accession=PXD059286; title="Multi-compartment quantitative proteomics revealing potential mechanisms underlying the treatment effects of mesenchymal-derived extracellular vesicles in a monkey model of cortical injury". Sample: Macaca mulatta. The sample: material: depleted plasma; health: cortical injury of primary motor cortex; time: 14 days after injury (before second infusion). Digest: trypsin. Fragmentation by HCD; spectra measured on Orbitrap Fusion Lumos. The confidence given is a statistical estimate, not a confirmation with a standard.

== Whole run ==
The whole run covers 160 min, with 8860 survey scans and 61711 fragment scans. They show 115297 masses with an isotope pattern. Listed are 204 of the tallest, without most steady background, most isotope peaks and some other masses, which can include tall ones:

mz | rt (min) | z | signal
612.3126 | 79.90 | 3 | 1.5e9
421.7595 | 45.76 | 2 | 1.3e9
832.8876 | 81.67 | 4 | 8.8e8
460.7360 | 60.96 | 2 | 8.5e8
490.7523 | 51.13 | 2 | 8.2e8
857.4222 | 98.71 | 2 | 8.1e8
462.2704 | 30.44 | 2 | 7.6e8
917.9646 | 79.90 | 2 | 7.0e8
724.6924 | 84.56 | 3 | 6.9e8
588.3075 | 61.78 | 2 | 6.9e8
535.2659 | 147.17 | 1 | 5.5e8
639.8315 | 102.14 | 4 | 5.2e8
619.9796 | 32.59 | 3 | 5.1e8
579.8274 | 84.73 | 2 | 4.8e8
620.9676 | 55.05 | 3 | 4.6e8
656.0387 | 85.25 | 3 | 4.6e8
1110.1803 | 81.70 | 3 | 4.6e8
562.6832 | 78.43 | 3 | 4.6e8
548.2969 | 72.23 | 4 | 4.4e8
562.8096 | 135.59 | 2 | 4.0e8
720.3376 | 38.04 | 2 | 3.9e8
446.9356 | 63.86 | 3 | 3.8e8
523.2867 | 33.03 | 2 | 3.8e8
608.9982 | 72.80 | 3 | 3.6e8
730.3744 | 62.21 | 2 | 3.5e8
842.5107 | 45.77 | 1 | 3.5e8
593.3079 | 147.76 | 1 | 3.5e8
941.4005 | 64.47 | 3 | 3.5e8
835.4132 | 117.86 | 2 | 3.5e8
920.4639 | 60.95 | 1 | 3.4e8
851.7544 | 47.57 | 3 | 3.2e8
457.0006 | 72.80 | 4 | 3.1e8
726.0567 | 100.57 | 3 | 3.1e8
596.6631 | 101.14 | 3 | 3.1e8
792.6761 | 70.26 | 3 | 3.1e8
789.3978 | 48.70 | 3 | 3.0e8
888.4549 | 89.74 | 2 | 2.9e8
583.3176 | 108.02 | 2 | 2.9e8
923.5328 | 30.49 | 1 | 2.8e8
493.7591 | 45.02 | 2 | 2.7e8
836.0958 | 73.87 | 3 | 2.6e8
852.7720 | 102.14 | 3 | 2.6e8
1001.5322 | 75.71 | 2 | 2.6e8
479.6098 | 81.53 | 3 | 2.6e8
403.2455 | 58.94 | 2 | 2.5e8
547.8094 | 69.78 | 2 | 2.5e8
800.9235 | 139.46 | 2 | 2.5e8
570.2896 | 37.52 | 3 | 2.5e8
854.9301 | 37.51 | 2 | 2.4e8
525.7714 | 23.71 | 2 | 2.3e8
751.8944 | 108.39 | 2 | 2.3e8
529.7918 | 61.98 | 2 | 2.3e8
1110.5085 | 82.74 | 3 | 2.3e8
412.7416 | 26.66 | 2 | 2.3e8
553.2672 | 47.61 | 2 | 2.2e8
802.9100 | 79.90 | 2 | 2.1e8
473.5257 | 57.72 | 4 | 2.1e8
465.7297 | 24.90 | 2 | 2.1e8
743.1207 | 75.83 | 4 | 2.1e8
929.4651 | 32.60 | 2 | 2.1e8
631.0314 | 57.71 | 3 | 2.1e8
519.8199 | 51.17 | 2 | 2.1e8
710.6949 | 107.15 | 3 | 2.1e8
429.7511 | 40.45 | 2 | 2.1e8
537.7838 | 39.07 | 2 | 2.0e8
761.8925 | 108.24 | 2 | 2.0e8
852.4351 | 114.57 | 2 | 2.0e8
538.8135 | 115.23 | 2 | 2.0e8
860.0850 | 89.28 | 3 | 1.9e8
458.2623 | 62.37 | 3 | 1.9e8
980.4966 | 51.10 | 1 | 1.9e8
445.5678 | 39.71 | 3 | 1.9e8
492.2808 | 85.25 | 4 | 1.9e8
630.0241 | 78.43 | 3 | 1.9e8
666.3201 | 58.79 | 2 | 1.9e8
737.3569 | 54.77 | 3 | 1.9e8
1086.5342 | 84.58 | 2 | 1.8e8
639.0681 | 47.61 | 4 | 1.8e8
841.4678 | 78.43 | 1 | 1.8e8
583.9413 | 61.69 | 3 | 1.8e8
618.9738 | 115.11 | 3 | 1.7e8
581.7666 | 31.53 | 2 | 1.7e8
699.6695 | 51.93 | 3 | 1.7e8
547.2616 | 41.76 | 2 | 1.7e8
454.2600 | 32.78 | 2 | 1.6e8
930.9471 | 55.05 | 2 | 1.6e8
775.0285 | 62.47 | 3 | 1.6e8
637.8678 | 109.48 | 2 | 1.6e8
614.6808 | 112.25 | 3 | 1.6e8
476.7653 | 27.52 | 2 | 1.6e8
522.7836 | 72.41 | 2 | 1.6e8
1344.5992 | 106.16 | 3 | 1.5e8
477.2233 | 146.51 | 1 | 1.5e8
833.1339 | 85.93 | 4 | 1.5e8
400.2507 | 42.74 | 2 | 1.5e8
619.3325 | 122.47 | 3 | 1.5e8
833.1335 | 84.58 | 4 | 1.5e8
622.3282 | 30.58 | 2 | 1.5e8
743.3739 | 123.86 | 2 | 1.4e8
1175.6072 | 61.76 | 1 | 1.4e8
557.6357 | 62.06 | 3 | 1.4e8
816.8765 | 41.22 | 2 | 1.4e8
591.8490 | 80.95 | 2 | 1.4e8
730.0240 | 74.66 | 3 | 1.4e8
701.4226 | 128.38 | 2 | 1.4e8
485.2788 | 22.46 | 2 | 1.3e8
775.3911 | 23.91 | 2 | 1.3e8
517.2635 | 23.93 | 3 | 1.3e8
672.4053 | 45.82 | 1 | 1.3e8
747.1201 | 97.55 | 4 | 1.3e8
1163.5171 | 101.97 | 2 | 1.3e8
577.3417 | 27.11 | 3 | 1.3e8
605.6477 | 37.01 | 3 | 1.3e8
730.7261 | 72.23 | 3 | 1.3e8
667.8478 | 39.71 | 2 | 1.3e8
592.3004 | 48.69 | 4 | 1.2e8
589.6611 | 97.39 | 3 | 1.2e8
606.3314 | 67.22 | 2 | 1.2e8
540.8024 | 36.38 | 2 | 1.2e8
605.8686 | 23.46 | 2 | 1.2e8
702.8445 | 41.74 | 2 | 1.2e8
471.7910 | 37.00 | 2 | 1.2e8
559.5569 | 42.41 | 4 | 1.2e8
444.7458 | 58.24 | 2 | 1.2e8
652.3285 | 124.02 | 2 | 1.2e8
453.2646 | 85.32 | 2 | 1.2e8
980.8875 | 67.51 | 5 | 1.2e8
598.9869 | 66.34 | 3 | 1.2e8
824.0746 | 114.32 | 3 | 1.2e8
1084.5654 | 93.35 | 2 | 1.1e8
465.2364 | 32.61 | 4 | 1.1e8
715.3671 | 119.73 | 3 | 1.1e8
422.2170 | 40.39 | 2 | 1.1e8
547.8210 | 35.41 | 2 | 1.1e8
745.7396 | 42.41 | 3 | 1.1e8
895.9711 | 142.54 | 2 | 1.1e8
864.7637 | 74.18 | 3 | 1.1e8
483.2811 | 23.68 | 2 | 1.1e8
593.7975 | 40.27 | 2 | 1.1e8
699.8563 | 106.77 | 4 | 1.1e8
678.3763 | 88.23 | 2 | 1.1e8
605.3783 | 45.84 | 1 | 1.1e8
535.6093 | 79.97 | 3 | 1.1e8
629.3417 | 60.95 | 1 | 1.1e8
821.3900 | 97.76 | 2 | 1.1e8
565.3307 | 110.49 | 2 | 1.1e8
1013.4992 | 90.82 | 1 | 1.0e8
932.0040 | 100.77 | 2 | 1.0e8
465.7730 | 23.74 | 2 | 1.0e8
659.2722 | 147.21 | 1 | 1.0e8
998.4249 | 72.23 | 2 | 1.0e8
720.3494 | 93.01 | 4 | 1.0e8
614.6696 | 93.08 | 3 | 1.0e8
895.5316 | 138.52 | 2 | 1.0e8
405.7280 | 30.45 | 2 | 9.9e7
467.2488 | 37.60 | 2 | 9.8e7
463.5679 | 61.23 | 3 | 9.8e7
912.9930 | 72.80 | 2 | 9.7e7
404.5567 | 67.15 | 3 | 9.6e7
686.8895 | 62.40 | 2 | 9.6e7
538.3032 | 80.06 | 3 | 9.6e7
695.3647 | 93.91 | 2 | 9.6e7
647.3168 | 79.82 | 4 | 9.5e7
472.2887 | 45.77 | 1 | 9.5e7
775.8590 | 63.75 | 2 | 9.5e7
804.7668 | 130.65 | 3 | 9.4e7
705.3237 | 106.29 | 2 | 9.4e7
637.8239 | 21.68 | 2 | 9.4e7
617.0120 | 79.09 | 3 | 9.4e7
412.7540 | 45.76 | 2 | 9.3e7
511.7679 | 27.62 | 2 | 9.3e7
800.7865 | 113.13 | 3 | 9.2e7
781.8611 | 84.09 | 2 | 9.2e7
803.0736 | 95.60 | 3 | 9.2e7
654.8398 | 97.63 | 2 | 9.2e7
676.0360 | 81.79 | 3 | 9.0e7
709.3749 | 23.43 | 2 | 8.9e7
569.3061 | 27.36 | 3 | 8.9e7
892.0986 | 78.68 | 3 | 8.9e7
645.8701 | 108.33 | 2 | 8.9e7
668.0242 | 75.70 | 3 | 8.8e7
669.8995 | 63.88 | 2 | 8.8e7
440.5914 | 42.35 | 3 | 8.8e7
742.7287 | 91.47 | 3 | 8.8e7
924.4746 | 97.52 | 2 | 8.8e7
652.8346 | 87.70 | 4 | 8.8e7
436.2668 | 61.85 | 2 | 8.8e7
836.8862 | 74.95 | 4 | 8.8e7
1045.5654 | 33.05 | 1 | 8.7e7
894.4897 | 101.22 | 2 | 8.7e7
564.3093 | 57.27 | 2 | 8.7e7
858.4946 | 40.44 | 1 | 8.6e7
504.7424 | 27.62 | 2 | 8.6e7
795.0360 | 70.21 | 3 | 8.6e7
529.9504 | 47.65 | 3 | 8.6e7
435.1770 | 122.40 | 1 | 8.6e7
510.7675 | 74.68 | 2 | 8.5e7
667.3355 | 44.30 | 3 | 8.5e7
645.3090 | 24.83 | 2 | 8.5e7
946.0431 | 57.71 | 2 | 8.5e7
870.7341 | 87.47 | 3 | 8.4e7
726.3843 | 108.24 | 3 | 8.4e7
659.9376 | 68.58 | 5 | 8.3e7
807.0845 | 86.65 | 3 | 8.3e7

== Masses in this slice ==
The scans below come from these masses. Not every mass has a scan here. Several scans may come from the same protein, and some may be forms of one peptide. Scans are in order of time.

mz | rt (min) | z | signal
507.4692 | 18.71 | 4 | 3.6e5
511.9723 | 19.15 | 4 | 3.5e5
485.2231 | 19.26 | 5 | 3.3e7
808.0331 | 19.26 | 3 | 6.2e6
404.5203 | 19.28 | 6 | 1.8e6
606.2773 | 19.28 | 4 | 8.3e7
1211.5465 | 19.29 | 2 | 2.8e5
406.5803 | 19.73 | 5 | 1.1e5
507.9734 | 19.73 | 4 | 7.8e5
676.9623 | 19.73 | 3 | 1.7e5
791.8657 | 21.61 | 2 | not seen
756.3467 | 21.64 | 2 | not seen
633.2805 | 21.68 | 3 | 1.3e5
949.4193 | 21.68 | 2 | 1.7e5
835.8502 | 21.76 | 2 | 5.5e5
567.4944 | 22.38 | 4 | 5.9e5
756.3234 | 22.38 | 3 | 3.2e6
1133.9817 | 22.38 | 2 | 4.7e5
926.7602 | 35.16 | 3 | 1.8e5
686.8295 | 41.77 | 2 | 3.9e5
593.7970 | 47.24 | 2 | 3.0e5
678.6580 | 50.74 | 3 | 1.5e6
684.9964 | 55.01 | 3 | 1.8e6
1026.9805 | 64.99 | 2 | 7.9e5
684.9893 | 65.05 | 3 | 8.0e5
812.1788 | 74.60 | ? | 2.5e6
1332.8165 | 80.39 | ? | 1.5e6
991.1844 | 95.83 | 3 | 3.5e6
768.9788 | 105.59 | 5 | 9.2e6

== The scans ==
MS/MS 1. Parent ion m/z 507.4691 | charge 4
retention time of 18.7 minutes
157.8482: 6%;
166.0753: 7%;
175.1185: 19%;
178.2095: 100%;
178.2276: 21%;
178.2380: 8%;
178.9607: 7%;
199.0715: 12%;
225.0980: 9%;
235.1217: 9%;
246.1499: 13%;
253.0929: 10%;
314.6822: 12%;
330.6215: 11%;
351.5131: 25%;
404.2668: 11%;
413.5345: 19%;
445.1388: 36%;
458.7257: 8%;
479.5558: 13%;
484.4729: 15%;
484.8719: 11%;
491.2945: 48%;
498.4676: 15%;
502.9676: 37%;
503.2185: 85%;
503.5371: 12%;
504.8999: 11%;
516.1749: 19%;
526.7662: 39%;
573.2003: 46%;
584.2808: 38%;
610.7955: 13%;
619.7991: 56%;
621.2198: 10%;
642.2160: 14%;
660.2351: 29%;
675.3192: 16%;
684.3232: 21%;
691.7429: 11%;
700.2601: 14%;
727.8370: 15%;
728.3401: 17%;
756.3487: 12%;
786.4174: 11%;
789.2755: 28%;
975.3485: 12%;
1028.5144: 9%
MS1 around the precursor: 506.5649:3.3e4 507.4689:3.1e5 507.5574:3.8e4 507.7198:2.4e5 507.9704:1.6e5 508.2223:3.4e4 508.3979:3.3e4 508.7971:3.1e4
Peak labels: 175.1185 -> y1+, 225.0980 -> internal HS, 246.1499 -> y4++, 253.0929 -> internal DH, 314.6822 -> y5++, 351.5131 -> y9+++, 404.2668 -> y3+, 413.5345 -> y11+++, 445.1388 -> b4+, 491.2945 -> y4+, 502.9676 -> precursor-H2O++++, 503.2185 -> precursor-NH3++++, 516.1749 -> b5+, 526.7662 -> y9++, 573.2003 -> b6+, 584.2808 -> y10++, 610.7955 -> y11-H2O++, 619.7991 -> y11++, 621.2198 -> b12++, 642.2160 -> b7-H2O+, 660.2351 -> b7+, 675.3192 -> y12-H2O++, 684.3232 -> y12++, 700.2601 -> b14++, 727.8370 -> y13++, 728.3401 -> y13++ isotope, 756.3487 -> y14++, 786.4174 -> y7+, 789.2755 -> b8+, 975.3485 -> b10+
Candidate peptides: {"M[+15.9949]AD[-18.0106]EAGSEADHEGTHSTKR": "moderate, 65%", "M[+15.9949]ADE[-18.0106]AGSEADHEGTHSTKR": "very low, 20%"}
Too few site-determining ions to place the modification firmly.

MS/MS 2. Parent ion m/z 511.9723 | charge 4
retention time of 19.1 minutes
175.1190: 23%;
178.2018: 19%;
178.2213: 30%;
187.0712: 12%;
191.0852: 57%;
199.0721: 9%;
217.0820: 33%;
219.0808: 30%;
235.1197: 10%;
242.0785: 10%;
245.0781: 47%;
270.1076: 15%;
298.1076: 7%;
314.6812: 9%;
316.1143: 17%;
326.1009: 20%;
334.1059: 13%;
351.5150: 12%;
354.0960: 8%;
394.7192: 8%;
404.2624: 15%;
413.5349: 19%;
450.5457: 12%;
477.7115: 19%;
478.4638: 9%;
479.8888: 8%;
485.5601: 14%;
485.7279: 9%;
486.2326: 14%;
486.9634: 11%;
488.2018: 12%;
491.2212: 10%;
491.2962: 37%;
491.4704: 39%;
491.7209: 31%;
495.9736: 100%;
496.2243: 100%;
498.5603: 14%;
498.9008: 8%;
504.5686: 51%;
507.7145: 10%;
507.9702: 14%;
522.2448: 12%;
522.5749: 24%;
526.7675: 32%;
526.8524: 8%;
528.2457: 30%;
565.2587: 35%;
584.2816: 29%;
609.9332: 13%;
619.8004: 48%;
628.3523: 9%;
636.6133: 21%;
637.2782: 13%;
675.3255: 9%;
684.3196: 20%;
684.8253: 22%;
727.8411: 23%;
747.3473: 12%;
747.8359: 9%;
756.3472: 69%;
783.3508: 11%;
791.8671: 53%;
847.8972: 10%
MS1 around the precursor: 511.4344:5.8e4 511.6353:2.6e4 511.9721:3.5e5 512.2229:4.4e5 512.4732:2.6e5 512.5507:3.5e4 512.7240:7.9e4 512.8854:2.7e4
Peak labels: 175.1190 -> y1+, 187.0712 -> internal AD, 191.0852 -> a2+, 199.0721 -> internal SE-H2O, 217.0820 -> internal SE, 219.0808 -> b2+, 245.0781 -> internal DE, 270.1076 -> b3-CH4SO+, 314.6812 -> y5++, 316.1143 -> internal ADE, 334.1059 -> b3+, 351.5150 -> y9+++, 404.2624 -> y3+, 413.5349 -> y11+++, 485.5601 -> y13+++, 491.2962 -> y4+, 495.9736 -> precursor-CH4SO++++, 496.2243 -> precursor-CH4SO++++ isotope, 504.5686 -> y14+++, 507.7145 -> precursor-NH3++++, 507.9702 -> precursor-NH3++++ isotope, 526.7675 -> y9++, 528.2457 -> y15+++, 584.2816 -> y10++, 619.8004 -> y11++, 628.3523 -> y5+, 684.3196 -> y12++, 684.8253 -> y12++ isotope, 727.8411 -> y13++, 747.3473 -> y14-H2O++, 747.8359 -> y14-NH3++, 756.3472 -> y14++, 783.3508 -> y15-NH3++, 791.8671 -> y15++
Candidate peptides: {"M[+15.9949]ADEAGSEADHEGTHSTKR": "very high, 99%"}

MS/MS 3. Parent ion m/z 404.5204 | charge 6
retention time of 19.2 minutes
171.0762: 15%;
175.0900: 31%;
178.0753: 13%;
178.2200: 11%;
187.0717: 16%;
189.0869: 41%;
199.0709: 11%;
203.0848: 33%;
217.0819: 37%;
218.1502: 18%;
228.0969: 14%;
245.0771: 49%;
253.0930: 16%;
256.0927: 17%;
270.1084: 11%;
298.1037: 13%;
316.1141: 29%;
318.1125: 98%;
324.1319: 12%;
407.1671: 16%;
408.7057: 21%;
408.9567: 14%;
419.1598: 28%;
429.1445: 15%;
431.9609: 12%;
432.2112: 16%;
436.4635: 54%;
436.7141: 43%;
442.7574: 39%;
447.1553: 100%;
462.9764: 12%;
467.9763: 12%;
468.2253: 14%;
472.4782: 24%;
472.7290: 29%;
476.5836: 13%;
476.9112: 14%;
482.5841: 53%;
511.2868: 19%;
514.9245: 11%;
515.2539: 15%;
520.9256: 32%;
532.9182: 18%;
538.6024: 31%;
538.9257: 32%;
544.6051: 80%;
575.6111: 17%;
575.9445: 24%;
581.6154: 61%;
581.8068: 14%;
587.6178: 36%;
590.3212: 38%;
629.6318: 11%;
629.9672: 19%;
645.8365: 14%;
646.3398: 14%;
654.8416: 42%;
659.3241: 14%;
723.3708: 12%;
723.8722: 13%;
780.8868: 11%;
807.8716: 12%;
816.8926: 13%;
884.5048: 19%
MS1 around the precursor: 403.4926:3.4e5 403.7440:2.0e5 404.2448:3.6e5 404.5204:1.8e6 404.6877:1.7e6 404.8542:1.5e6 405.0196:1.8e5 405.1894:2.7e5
Peak labels: 171.0762 -> internal ST-H2O, 175.0900 -> a2+, 187.0717 -> internal AD, 189.0869 -> internal ST, 199.0709 -> internal SE-H2O, 203.0848 -> b2+, 217.0819 -> internal SE, 218.1502 -> y2+, 245.0771 -> internal DE, 253.0930 -> internal DH, 298.1037 -> internal ADE-H2O, 316.1141 -> internal ADE, 318.1125 -> b3+, 324.1319 -> internal ADH, 419.1598 -> a4+, 429.1445 -> b4-H2O+, 442.7574 -> y8++, 447.1553 -> b4+, 482.5841 -> y13+++, 511.2868 -> y9++, 520.9256 -> y14+++, 544.6051 -> y15+++, 581.8068 -> y11-NH3++, 587.6178 -> y16+++, 590.3212 -> y11++, 645.8365 -> y12-H2O++, 646.3398 -> y12-H2O++ isotope, 654.8416 -> y12++, 723.3708 -> y13++, 723.8722 -> y13++ isotope, 780.8868 -> y14++, 884.5048 -> y8+
Candidate peptides: {"MADEAGSEADHEGTHSTKRGHAK": "very high, 99%"}

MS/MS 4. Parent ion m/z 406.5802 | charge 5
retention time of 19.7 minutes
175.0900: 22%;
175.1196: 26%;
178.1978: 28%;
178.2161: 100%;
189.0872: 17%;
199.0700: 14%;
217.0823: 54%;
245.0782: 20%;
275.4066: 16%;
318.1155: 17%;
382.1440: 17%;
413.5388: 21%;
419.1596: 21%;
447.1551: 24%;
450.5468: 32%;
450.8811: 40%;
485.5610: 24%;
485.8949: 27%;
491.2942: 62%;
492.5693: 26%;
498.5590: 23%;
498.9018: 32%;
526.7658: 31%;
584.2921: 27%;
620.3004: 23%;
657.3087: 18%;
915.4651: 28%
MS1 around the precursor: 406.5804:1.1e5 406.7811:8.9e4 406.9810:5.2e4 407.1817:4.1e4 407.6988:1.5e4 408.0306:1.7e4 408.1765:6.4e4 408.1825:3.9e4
Relative to scan 2, this peptide measures about 16.00 Da lighter. The peaks in common include that scan's y1+, y4+, y9++, y11+++ and y13+++. Shifted by that mass: that scan's b3+ to 318.1155.
Peak labels: 175.0900 -> a2+, 175.1196 -> y1+, 318.1155 -> b3+, 413.5388 -> y11+++, 419.1596 -> a4+, 447.1551 -> b4+, 485.5610 -> y13+++, 485.8949 -> y13+++ isotope, 491.2942 -> y4+, 526.7658 -> y9++, 915.4651 -> y8+
Candidate peptides: {"MADEAGSEADHEGTHSTKR": "high, 90%"}

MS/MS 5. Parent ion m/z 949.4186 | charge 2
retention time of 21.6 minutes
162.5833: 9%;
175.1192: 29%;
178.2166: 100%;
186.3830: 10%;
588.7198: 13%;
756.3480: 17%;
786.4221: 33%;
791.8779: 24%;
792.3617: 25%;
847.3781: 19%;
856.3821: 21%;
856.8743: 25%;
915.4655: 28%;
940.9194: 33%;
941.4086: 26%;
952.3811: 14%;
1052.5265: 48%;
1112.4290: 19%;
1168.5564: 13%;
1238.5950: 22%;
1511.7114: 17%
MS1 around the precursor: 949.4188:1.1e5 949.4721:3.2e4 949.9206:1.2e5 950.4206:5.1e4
Relative to scan 2, the neutral mass is about 147.04 Da lighter. Recurring here: that scan's y1+, y14++ and y15++.
Peak labels: 175.1192 -> y1+, 756.3480 -> y14++, 786.4221 -> y7+, 791.8779 -> y15++, 847.3781 -> y16-H2O++, 856.3821 -> y16++, 915.4655 -> y8+, 940.9194 -> precursor-NH3++, 1052.5265 -> y9+, 1112.4290 -> b11+, 1238.5950 -> y11+, 1511.7114 -> y14+
Candidate peptides: {"ADEAGSEADHEGTHSTKR": "high, 90%"}

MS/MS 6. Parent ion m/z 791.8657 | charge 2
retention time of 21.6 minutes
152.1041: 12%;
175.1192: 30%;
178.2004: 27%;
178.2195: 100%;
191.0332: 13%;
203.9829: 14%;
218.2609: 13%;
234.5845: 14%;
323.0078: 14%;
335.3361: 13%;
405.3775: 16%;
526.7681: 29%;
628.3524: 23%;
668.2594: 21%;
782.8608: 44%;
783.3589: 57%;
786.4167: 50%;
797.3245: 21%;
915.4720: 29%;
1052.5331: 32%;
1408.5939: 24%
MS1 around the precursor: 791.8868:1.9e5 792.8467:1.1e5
Relative to scan 5, the neutral mass is about 315.11 Da lighter. Recurring here: scan 5's y1+, y7+, y8+ and y9+.
Peak labels: 175.1192 -> y1+, 526.7681 -> y9++, 628.3524 -> y5+, 668.2594 -> b7+, 782.8608 -> precursor-H2O++, 783.3589 -> precursor-NH3++, 786.4167 -> y7+, 915.4720 -> y8+, 1052.5331 -> y9+, 1408.5939 -> b14+
Candidate peptides: {"AGSEADHEGTHSTKR": "high, 90%"}

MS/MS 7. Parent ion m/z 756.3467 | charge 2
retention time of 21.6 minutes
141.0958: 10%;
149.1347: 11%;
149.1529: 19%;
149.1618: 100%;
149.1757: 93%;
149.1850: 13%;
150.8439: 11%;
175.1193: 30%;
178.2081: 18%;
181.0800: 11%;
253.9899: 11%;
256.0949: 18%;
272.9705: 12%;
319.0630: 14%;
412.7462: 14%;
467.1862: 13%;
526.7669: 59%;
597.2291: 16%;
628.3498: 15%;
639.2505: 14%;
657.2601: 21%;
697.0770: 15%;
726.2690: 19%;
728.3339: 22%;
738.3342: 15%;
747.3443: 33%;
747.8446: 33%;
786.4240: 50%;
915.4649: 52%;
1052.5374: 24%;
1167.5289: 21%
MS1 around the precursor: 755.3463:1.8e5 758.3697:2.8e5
Relative to scan 6, the neutral mass is about 71.04 Da lighter. Recurring here: scan 6's y1+, y5+, y7+, y8+, y9+ and y9++. Shifted by that mass: that scan's b7+ to 597.2291 (b6+ here).
Peak labels: 175.1193 -> y1+, 256.0949 -> b3-H2O+, 526.7669 -> y9++, 597.2291 -> b6+, 628.3498 -> y5+, 726.2690 -> b7+, 747.3443 -> precursor-H2O++, 747.8446 -> precursor-H2O++ isotope, 786.4240 -> y7+, 915.4649 -> y8+, 1052.5374 -> y9+
Candidate peptides: {"GSEADHEGTHSTKR": "high, 90%"}

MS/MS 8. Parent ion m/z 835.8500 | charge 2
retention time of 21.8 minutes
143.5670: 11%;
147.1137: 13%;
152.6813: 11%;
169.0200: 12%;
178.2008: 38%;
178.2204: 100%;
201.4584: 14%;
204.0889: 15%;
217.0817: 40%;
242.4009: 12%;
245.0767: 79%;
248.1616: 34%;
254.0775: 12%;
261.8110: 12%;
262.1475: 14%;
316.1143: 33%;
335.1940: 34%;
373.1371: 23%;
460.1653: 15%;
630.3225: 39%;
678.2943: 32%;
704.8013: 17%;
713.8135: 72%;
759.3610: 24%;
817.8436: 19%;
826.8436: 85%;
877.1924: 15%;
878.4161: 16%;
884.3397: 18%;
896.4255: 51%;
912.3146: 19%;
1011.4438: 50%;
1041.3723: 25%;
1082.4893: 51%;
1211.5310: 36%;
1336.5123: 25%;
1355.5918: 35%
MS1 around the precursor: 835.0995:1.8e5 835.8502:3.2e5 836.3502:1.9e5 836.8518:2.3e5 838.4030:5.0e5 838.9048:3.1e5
Peak labels: 147.1137 -> y1+, 217.0817 -> a2+, 245.0767 -> b2+, 248.1616 -> y2+, 316.1143 -> b3+, 335.1940 -> y3+, 373.1371 -> b4+, 460.1653 -> b5+, 630.3225 -> y6+, 678.2943 -> y13++, 704.8013 -> y14-H2O++, 713.8135 -> y14++, 759.3610 -> y7+, 826.8436 -> precursor-H2O++, 878.4161 -> y8-H2O+, 896.4255 -> y8+, 1011.4438 -> y9+, 1041.3723 -> b10+, 1082.4893 -> y10+, 1211.5310 -> y11+, 1336.5123 -> b13+, 1355.5918 -> y13+
Candidate peptides: {"DEAGSEADHEGTHSTK": "very high, 99%"}

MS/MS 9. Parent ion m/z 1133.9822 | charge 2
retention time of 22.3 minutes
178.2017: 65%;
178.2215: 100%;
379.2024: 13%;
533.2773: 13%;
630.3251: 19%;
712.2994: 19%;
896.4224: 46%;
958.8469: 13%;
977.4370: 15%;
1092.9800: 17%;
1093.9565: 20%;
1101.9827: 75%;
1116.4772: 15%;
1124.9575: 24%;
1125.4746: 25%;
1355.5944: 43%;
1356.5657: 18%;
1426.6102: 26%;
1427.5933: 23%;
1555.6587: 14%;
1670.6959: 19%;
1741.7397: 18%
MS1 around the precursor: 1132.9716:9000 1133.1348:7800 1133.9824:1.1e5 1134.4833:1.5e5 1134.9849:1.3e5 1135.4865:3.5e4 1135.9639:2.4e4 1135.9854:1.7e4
Relative to scan 8, this peptide measures about 596.26 Da heavier. Recurring here: scan 8's y6+, y8+ and y13+.
Peak labels: 379.2024 -> b3+, 533.2773 -> b5-CH4SO+, 630.3251 -> y6+, 712.2994 -> b6+, 896.4224 -> y8+, 1101.9827 -> precursor-CH4SO++, 1124.9575 -> precursor-H2O++, 1125.4746 -> precursor-NH3++, 1355.5944 -> y13+, 1426.6102 -> y14+, 1555.6587 -> y15+, 1670.6959 -> y16+, 1741.7397 -> y17+
Candidate peptides: {"SYKM[+15.9949]ADEAGSEADHEGTHSTK": "high, 90%"}

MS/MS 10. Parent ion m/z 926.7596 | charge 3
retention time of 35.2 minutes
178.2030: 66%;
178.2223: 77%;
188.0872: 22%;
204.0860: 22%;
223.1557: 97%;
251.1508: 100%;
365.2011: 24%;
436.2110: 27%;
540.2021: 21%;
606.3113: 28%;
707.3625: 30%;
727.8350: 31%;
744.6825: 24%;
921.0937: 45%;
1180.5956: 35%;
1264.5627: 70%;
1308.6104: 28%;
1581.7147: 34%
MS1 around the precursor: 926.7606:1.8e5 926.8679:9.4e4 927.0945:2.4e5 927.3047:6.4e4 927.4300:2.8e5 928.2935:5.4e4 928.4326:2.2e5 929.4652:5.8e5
Peak labels: 223.1557 -> a2+, 251.1508 -> b2+, 606.3113 -> y6+, 707.3625 -> y7+, 921.0937 -> precursor-NH3+++, 1180.5956 -> y11+, 1264.5627 -> y25++
Candidate peptides: {"HLGGPC[+57.0215]QAGAHC[+57.0215]SAGHSC[+57.0215]ILTVSGTSR": "low, 60%"}

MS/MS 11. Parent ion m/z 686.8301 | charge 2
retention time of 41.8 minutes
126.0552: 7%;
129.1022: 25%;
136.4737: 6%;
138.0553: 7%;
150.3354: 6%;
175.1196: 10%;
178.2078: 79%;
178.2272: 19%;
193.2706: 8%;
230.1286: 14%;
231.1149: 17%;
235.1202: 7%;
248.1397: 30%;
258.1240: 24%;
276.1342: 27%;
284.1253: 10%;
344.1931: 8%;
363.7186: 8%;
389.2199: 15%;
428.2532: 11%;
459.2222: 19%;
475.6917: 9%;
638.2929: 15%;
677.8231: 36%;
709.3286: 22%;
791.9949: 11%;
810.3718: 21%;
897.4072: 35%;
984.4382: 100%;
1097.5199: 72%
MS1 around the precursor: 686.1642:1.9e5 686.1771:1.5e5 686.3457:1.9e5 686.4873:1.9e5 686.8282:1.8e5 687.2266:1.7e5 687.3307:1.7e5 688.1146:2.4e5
Peak labels: 248.1397 -> a2+, 258.1240 -> b2-H2O+, 276.1342 -> b2+, 389.2199 -> b3+, 459.2222 -> b4-NH3+, 638.2929 -> y5+, 677.8231 -> precursor-H2O++, 709.3286 -> y6+, 810.3718 -> y7+, 897.4072 -> y8+, 984.4382 -> y9+, 1097.5199 -> y10+
Candidate peptides: {"QFISSTAYNREG": "very high, 99%"}

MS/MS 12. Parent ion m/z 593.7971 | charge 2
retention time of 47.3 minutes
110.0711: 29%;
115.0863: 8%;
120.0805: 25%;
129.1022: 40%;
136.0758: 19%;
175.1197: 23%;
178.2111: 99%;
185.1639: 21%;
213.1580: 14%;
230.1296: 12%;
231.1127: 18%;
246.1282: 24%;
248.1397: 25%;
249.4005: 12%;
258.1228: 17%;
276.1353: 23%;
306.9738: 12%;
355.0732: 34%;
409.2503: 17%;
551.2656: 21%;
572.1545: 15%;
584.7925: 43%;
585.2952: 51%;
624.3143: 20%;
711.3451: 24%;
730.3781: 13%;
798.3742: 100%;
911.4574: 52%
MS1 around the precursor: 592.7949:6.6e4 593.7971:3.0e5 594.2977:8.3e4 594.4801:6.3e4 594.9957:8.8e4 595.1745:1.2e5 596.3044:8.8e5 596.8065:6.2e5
Relative to scan 11, the neutral mass is about 186.07 Da lighter. Recurring here: scan 11's b2+. Moved by the same mass: that scan's y7+ to 624.3143 (y5+ here), y8+ to 711.3451 (y6+ here), y9+ to 798.3742 (y7+ here), y10+ to 911.4574 (y8+ here).
Peak labels: 120.0805 -> imm. F, 136.0758 -> imm. Y, 175.1197 -> y1+, 248.1397 -> a2+, 258.1228 -> b2-H2O+, 276.1353 -> b2+, 584.7925 -> precursor-H2O++, 585.2952 -> precursor-H2O++ isotope, 624.3143 -> y5+, 711.3451 -> y6+, 798.3742 -> y7+, 911.4574 -> y8+
Candidate peptides: {"QFISSTAYNR": "very high, 99%"}

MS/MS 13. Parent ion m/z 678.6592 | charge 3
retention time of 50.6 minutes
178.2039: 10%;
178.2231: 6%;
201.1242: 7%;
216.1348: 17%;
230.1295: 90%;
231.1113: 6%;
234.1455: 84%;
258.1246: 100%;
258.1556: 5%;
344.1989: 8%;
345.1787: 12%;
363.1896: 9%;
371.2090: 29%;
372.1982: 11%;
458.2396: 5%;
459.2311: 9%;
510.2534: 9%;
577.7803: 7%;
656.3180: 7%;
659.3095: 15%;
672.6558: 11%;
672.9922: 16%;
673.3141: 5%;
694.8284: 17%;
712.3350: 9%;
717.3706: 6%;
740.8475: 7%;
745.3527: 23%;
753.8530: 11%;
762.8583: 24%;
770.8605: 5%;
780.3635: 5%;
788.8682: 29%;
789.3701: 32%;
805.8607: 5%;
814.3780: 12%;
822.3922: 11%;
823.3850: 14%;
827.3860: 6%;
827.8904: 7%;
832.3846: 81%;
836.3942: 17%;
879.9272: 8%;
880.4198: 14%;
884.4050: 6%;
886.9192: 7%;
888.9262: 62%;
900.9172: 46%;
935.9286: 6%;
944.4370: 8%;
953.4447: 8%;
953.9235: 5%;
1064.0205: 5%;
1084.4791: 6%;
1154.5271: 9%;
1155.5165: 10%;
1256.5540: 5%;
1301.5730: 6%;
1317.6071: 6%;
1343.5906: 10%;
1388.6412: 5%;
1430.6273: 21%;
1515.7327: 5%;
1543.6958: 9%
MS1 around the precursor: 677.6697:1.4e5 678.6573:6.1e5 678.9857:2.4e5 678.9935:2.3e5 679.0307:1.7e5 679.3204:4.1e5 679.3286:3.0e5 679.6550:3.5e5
Peak labels: none
Candidate peptides: unknown

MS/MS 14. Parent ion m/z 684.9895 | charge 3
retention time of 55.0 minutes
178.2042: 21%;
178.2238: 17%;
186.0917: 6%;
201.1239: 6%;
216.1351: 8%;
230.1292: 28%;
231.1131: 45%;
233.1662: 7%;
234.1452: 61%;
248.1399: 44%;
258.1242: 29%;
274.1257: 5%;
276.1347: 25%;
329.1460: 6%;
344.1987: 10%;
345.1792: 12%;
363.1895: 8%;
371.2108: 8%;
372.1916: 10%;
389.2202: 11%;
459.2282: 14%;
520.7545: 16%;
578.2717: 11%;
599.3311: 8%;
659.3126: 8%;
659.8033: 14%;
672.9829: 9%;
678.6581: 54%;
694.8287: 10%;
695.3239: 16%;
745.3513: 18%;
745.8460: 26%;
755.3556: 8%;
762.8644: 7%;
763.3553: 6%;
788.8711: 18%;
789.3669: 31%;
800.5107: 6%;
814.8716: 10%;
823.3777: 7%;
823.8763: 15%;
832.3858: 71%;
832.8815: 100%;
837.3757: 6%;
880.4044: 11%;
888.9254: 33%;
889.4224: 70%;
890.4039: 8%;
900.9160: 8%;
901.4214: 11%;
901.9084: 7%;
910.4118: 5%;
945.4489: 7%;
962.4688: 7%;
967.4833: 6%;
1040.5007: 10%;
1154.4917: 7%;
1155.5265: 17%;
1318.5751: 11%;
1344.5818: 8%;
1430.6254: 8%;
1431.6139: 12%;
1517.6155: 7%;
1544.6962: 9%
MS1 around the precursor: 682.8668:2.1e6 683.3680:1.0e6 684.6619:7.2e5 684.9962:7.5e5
Relative to scan 11, the neutral mass is about 680.30 Da heavier. Shared peaks include scan 11's b2+ and b3+. Moved by the same mass: that scan's y5+ to 1318.5751 (y11+ here).
Peak labels: 201.1239 -> internal IS, 216.1351 -> y2-H2O+, 234.1452 -> y2+, 248.1399 -> a2+, 258.1242 -> b2-H2O+, 276.1347 -> b2+, 345.1792 -> y3-H2O+, 363.1895 -> y3+, 371.2108 -> b3-H2O+, 372.1916 -> b3-NH3+, 389.2202 -> b3+, 459.2282 -> b4-NH3+, 520.7545 -> y9++, 578.2717 -> y10++, 659.8033 -> y11++, 695.3239 -> y12++, 745.8460 -> y13++, 755.3556 -> y7+, 763.3553 -> b14-H2O++, 789.3669 -> y14++, 823.8763 -> y15-H2O++, 832.8815 -> y15++, 837.3757 -> b15-NH3++, 889.4224 -> y16++, 901.4214 -> b16-H2O++, 901.9084 -> b16-NH3++, 910.4118 -> b16++, 1040.5007 -> y9+, 1155.5265 -> y10+, 1318.5751 -> y11+
Candidate peptides: {"QFISSTAYN[+0.9840]REGSTFESK": "very high, 99%"}

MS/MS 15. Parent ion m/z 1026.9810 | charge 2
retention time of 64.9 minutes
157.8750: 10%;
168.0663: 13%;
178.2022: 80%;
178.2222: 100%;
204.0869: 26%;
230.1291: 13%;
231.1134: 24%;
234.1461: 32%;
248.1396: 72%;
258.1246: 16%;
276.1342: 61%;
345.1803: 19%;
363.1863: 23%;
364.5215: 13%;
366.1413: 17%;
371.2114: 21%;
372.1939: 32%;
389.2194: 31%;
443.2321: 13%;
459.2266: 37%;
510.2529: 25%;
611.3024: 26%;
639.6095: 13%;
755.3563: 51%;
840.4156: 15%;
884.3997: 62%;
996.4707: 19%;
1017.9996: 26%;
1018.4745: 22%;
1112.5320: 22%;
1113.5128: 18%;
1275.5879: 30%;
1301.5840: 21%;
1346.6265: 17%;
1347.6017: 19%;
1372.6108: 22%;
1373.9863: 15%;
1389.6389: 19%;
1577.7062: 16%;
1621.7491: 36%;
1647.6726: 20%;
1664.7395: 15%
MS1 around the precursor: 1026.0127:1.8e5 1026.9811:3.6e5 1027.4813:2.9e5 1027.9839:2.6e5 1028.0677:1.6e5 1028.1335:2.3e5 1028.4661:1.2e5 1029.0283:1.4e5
The same neutral mass as scan 14, at another charge, but 10 min later. A modification may sit on another residue here, which would move the fragments between the two sites. The peaks in common include that scan's b2+, b3+, y2+, y3+ and y7+.
Peak labels: 234.1461 -> y2+, 248.1396 -> a2+, 258.1246 -> b2-H2O+, 276.1342 -> b2+, 345.1803 -> y3-H2O+, 363.1863 -> y3+, 371.2114 -> b3-H2O+, 372.1939 -> b3-NH3+, 389.2194 -> b3+, 459.2266 -> b4-NH3+, 510.2529 -> y4+, 611.3024 -> y5+, 755.3563 -> y7+, 884.3997 -> y8+, 1018.4745 -> precursor-NH3++, 1372.6108 -> y12-NH3+, 1389.6389 -> y12+, 1577.7062 -> y14+, 1664.7395 -> y15+
Candidate peptides: {"QFISSTAYNR[+0.9840]EGSTFESK": "very high, 99%"}

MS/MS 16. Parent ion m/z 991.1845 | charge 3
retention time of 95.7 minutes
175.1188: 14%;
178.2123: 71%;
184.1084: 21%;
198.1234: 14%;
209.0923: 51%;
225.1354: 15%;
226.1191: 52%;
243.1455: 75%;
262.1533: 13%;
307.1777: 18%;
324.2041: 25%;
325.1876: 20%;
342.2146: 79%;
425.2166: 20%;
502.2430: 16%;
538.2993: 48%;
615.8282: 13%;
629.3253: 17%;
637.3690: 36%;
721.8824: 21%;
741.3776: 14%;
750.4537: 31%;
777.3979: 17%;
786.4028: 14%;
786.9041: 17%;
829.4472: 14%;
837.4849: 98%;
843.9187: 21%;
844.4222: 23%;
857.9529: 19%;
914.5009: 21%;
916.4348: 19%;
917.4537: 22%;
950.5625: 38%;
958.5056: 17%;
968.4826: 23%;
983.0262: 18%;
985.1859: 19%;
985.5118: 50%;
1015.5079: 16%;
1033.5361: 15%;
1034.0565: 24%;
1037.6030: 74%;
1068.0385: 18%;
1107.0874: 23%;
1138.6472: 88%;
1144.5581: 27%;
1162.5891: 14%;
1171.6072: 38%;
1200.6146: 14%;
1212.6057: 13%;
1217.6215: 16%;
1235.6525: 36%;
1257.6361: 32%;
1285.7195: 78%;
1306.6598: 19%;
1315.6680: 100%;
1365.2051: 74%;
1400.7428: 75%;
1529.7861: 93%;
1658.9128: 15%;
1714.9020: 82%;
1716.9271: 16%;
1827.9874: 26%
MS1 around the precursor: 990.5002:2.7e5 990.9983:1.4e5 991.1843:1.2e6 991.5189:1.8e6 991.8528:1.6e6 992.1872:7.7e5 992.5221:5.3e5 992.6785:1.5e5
Peak labels: none
Candidate peptides: unassigned

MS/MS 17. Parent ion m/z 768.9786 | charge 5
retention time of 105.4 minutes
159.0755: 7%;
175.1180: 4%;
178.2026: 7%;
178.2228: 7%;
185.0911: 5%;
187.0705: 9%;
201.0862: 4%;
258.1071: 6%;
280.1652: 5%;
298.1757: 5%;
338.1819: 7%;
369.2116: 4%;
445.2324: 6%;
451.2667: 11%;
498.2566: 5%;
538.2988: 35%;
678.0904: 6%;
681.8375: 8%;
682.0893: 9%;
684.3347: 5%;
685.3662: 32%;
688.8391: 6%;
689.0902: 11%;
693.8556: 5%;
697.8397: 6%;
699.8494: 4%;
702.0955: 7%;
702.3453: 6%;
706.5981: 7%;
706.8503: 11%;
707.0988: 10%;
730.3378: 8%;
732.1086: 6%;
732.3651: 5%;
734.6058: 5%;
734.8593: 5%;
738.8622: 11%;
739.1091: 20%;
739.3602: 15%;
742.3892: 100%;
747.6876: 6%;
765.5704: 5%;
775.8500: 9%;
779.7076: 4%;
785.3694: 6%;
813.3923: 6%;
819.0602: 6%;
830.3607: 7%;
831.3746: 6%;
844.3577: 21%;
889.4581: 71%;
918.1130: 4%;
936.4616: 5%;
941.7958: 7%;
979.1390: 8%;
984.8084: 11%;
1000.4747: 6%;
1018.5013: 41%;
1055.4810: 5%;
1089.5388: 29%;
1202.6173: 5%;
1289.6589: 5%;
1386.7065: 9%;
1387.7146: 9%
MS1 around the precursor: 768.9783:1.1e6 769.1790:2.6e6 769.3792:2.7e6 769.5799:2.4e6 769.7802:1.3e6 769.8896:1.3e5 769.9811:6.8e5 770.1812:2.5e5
Peak labels: none
Candidate peptides: no peptide assigned

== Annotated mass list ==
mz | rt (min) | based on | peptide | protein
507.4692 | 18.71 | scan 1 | M[+15.9949]AD[-18.0106]EAGSEADHEGTHSTKR (site uncertain) | FGA
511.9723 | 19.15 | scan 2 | M[+15.9949]ADEAGSEADHEGTHSTKR | FGA
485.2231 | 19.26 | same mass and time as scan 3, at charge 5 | MADEAGSEADHEGTHSTKRGHAK | FGA
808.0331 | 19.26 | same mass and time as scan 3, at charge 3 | MADEAGSEADHEGTHSTKRGHAK | FGA
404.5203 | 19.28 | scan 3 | MADEAGSEADHEGTHSTKRGHAK | FGA
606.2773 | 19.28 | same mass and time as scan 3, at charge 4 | MADEAGSEADHEGTHSTKRGHAK | FGA
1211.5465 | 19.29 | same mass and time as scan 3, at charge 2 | MADEAGSEADHEGTHSTKRGHAK | FGA
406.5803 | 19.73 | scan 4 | MADEAGSEADHEGTHSTKR | FGA
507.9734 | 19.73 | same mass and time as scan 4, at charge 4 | MADEAGSEADHEGTHSTKR | FGA
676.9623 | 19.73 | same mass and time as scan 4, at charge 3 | MADEAGSEADHEGTHSTKR | FGA
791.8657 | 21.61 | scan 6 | AGSEADHEGTHSTKR | FGA
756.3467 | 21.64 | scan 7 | GSEADHEGTHSTKR | FGA
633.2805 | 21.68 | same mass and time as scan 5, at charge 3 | ADEAGSEADHEGTHSTKR | FGA
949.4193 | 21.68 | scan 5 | ADEAGSEADHEGTHSTKR | FGA
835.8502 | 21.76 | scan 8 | DEAGSEADHEGTHSTK | FGA
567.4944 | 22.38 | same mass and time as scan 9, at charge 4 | SYKM[+15.9949]ADEAGSEADHEGTHSTK | FGA
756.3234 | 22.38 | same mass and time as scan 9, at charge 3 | SYKM[+15.9949]ADEAGSEADHEGTHSTK | FGA
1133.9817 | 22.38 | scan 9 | SYKM[+15.9949]ADEAGSEADHEGTHSTK | FGA
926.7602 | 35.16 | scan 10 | HLGGPC[+57.0215]QAGAHC[+57.0215]SAGHSC[+57.0215]ILTVSGTSR (uncertain) | GRN, if the peptide is right
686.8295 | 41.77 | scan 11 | QFISSTAYNREG | FGA
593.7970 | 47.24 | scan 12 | QFISSTAYNR | FGA
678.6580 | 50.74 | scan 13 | unlabelled | -
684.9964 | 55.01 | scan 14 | QFISSTAYN[+0.9840]REGSTFESK | FGA
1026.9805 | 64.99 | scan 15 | QFISSTAYNR[+0.9840]EGSTFESK | FGA
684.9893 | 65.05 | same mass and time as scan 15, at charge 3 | QFISSTAYNR[+0.9840]EGSTFESK | FGA
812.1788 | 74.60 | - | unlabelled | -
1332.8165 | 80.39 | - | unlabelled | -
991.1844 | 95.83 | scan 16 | unlabelled | -
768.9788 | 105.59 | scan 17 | unlabelled | -

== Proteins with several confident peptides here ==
- Scans 1, 2, 3, 4, 5, 6, 7, 8, 9, 11, 12, 14 and 15: 10 peptides of Fibrinogen alpha chain (FGA, F6UZ60). These scans cover residues 644-687 of its 928 residues.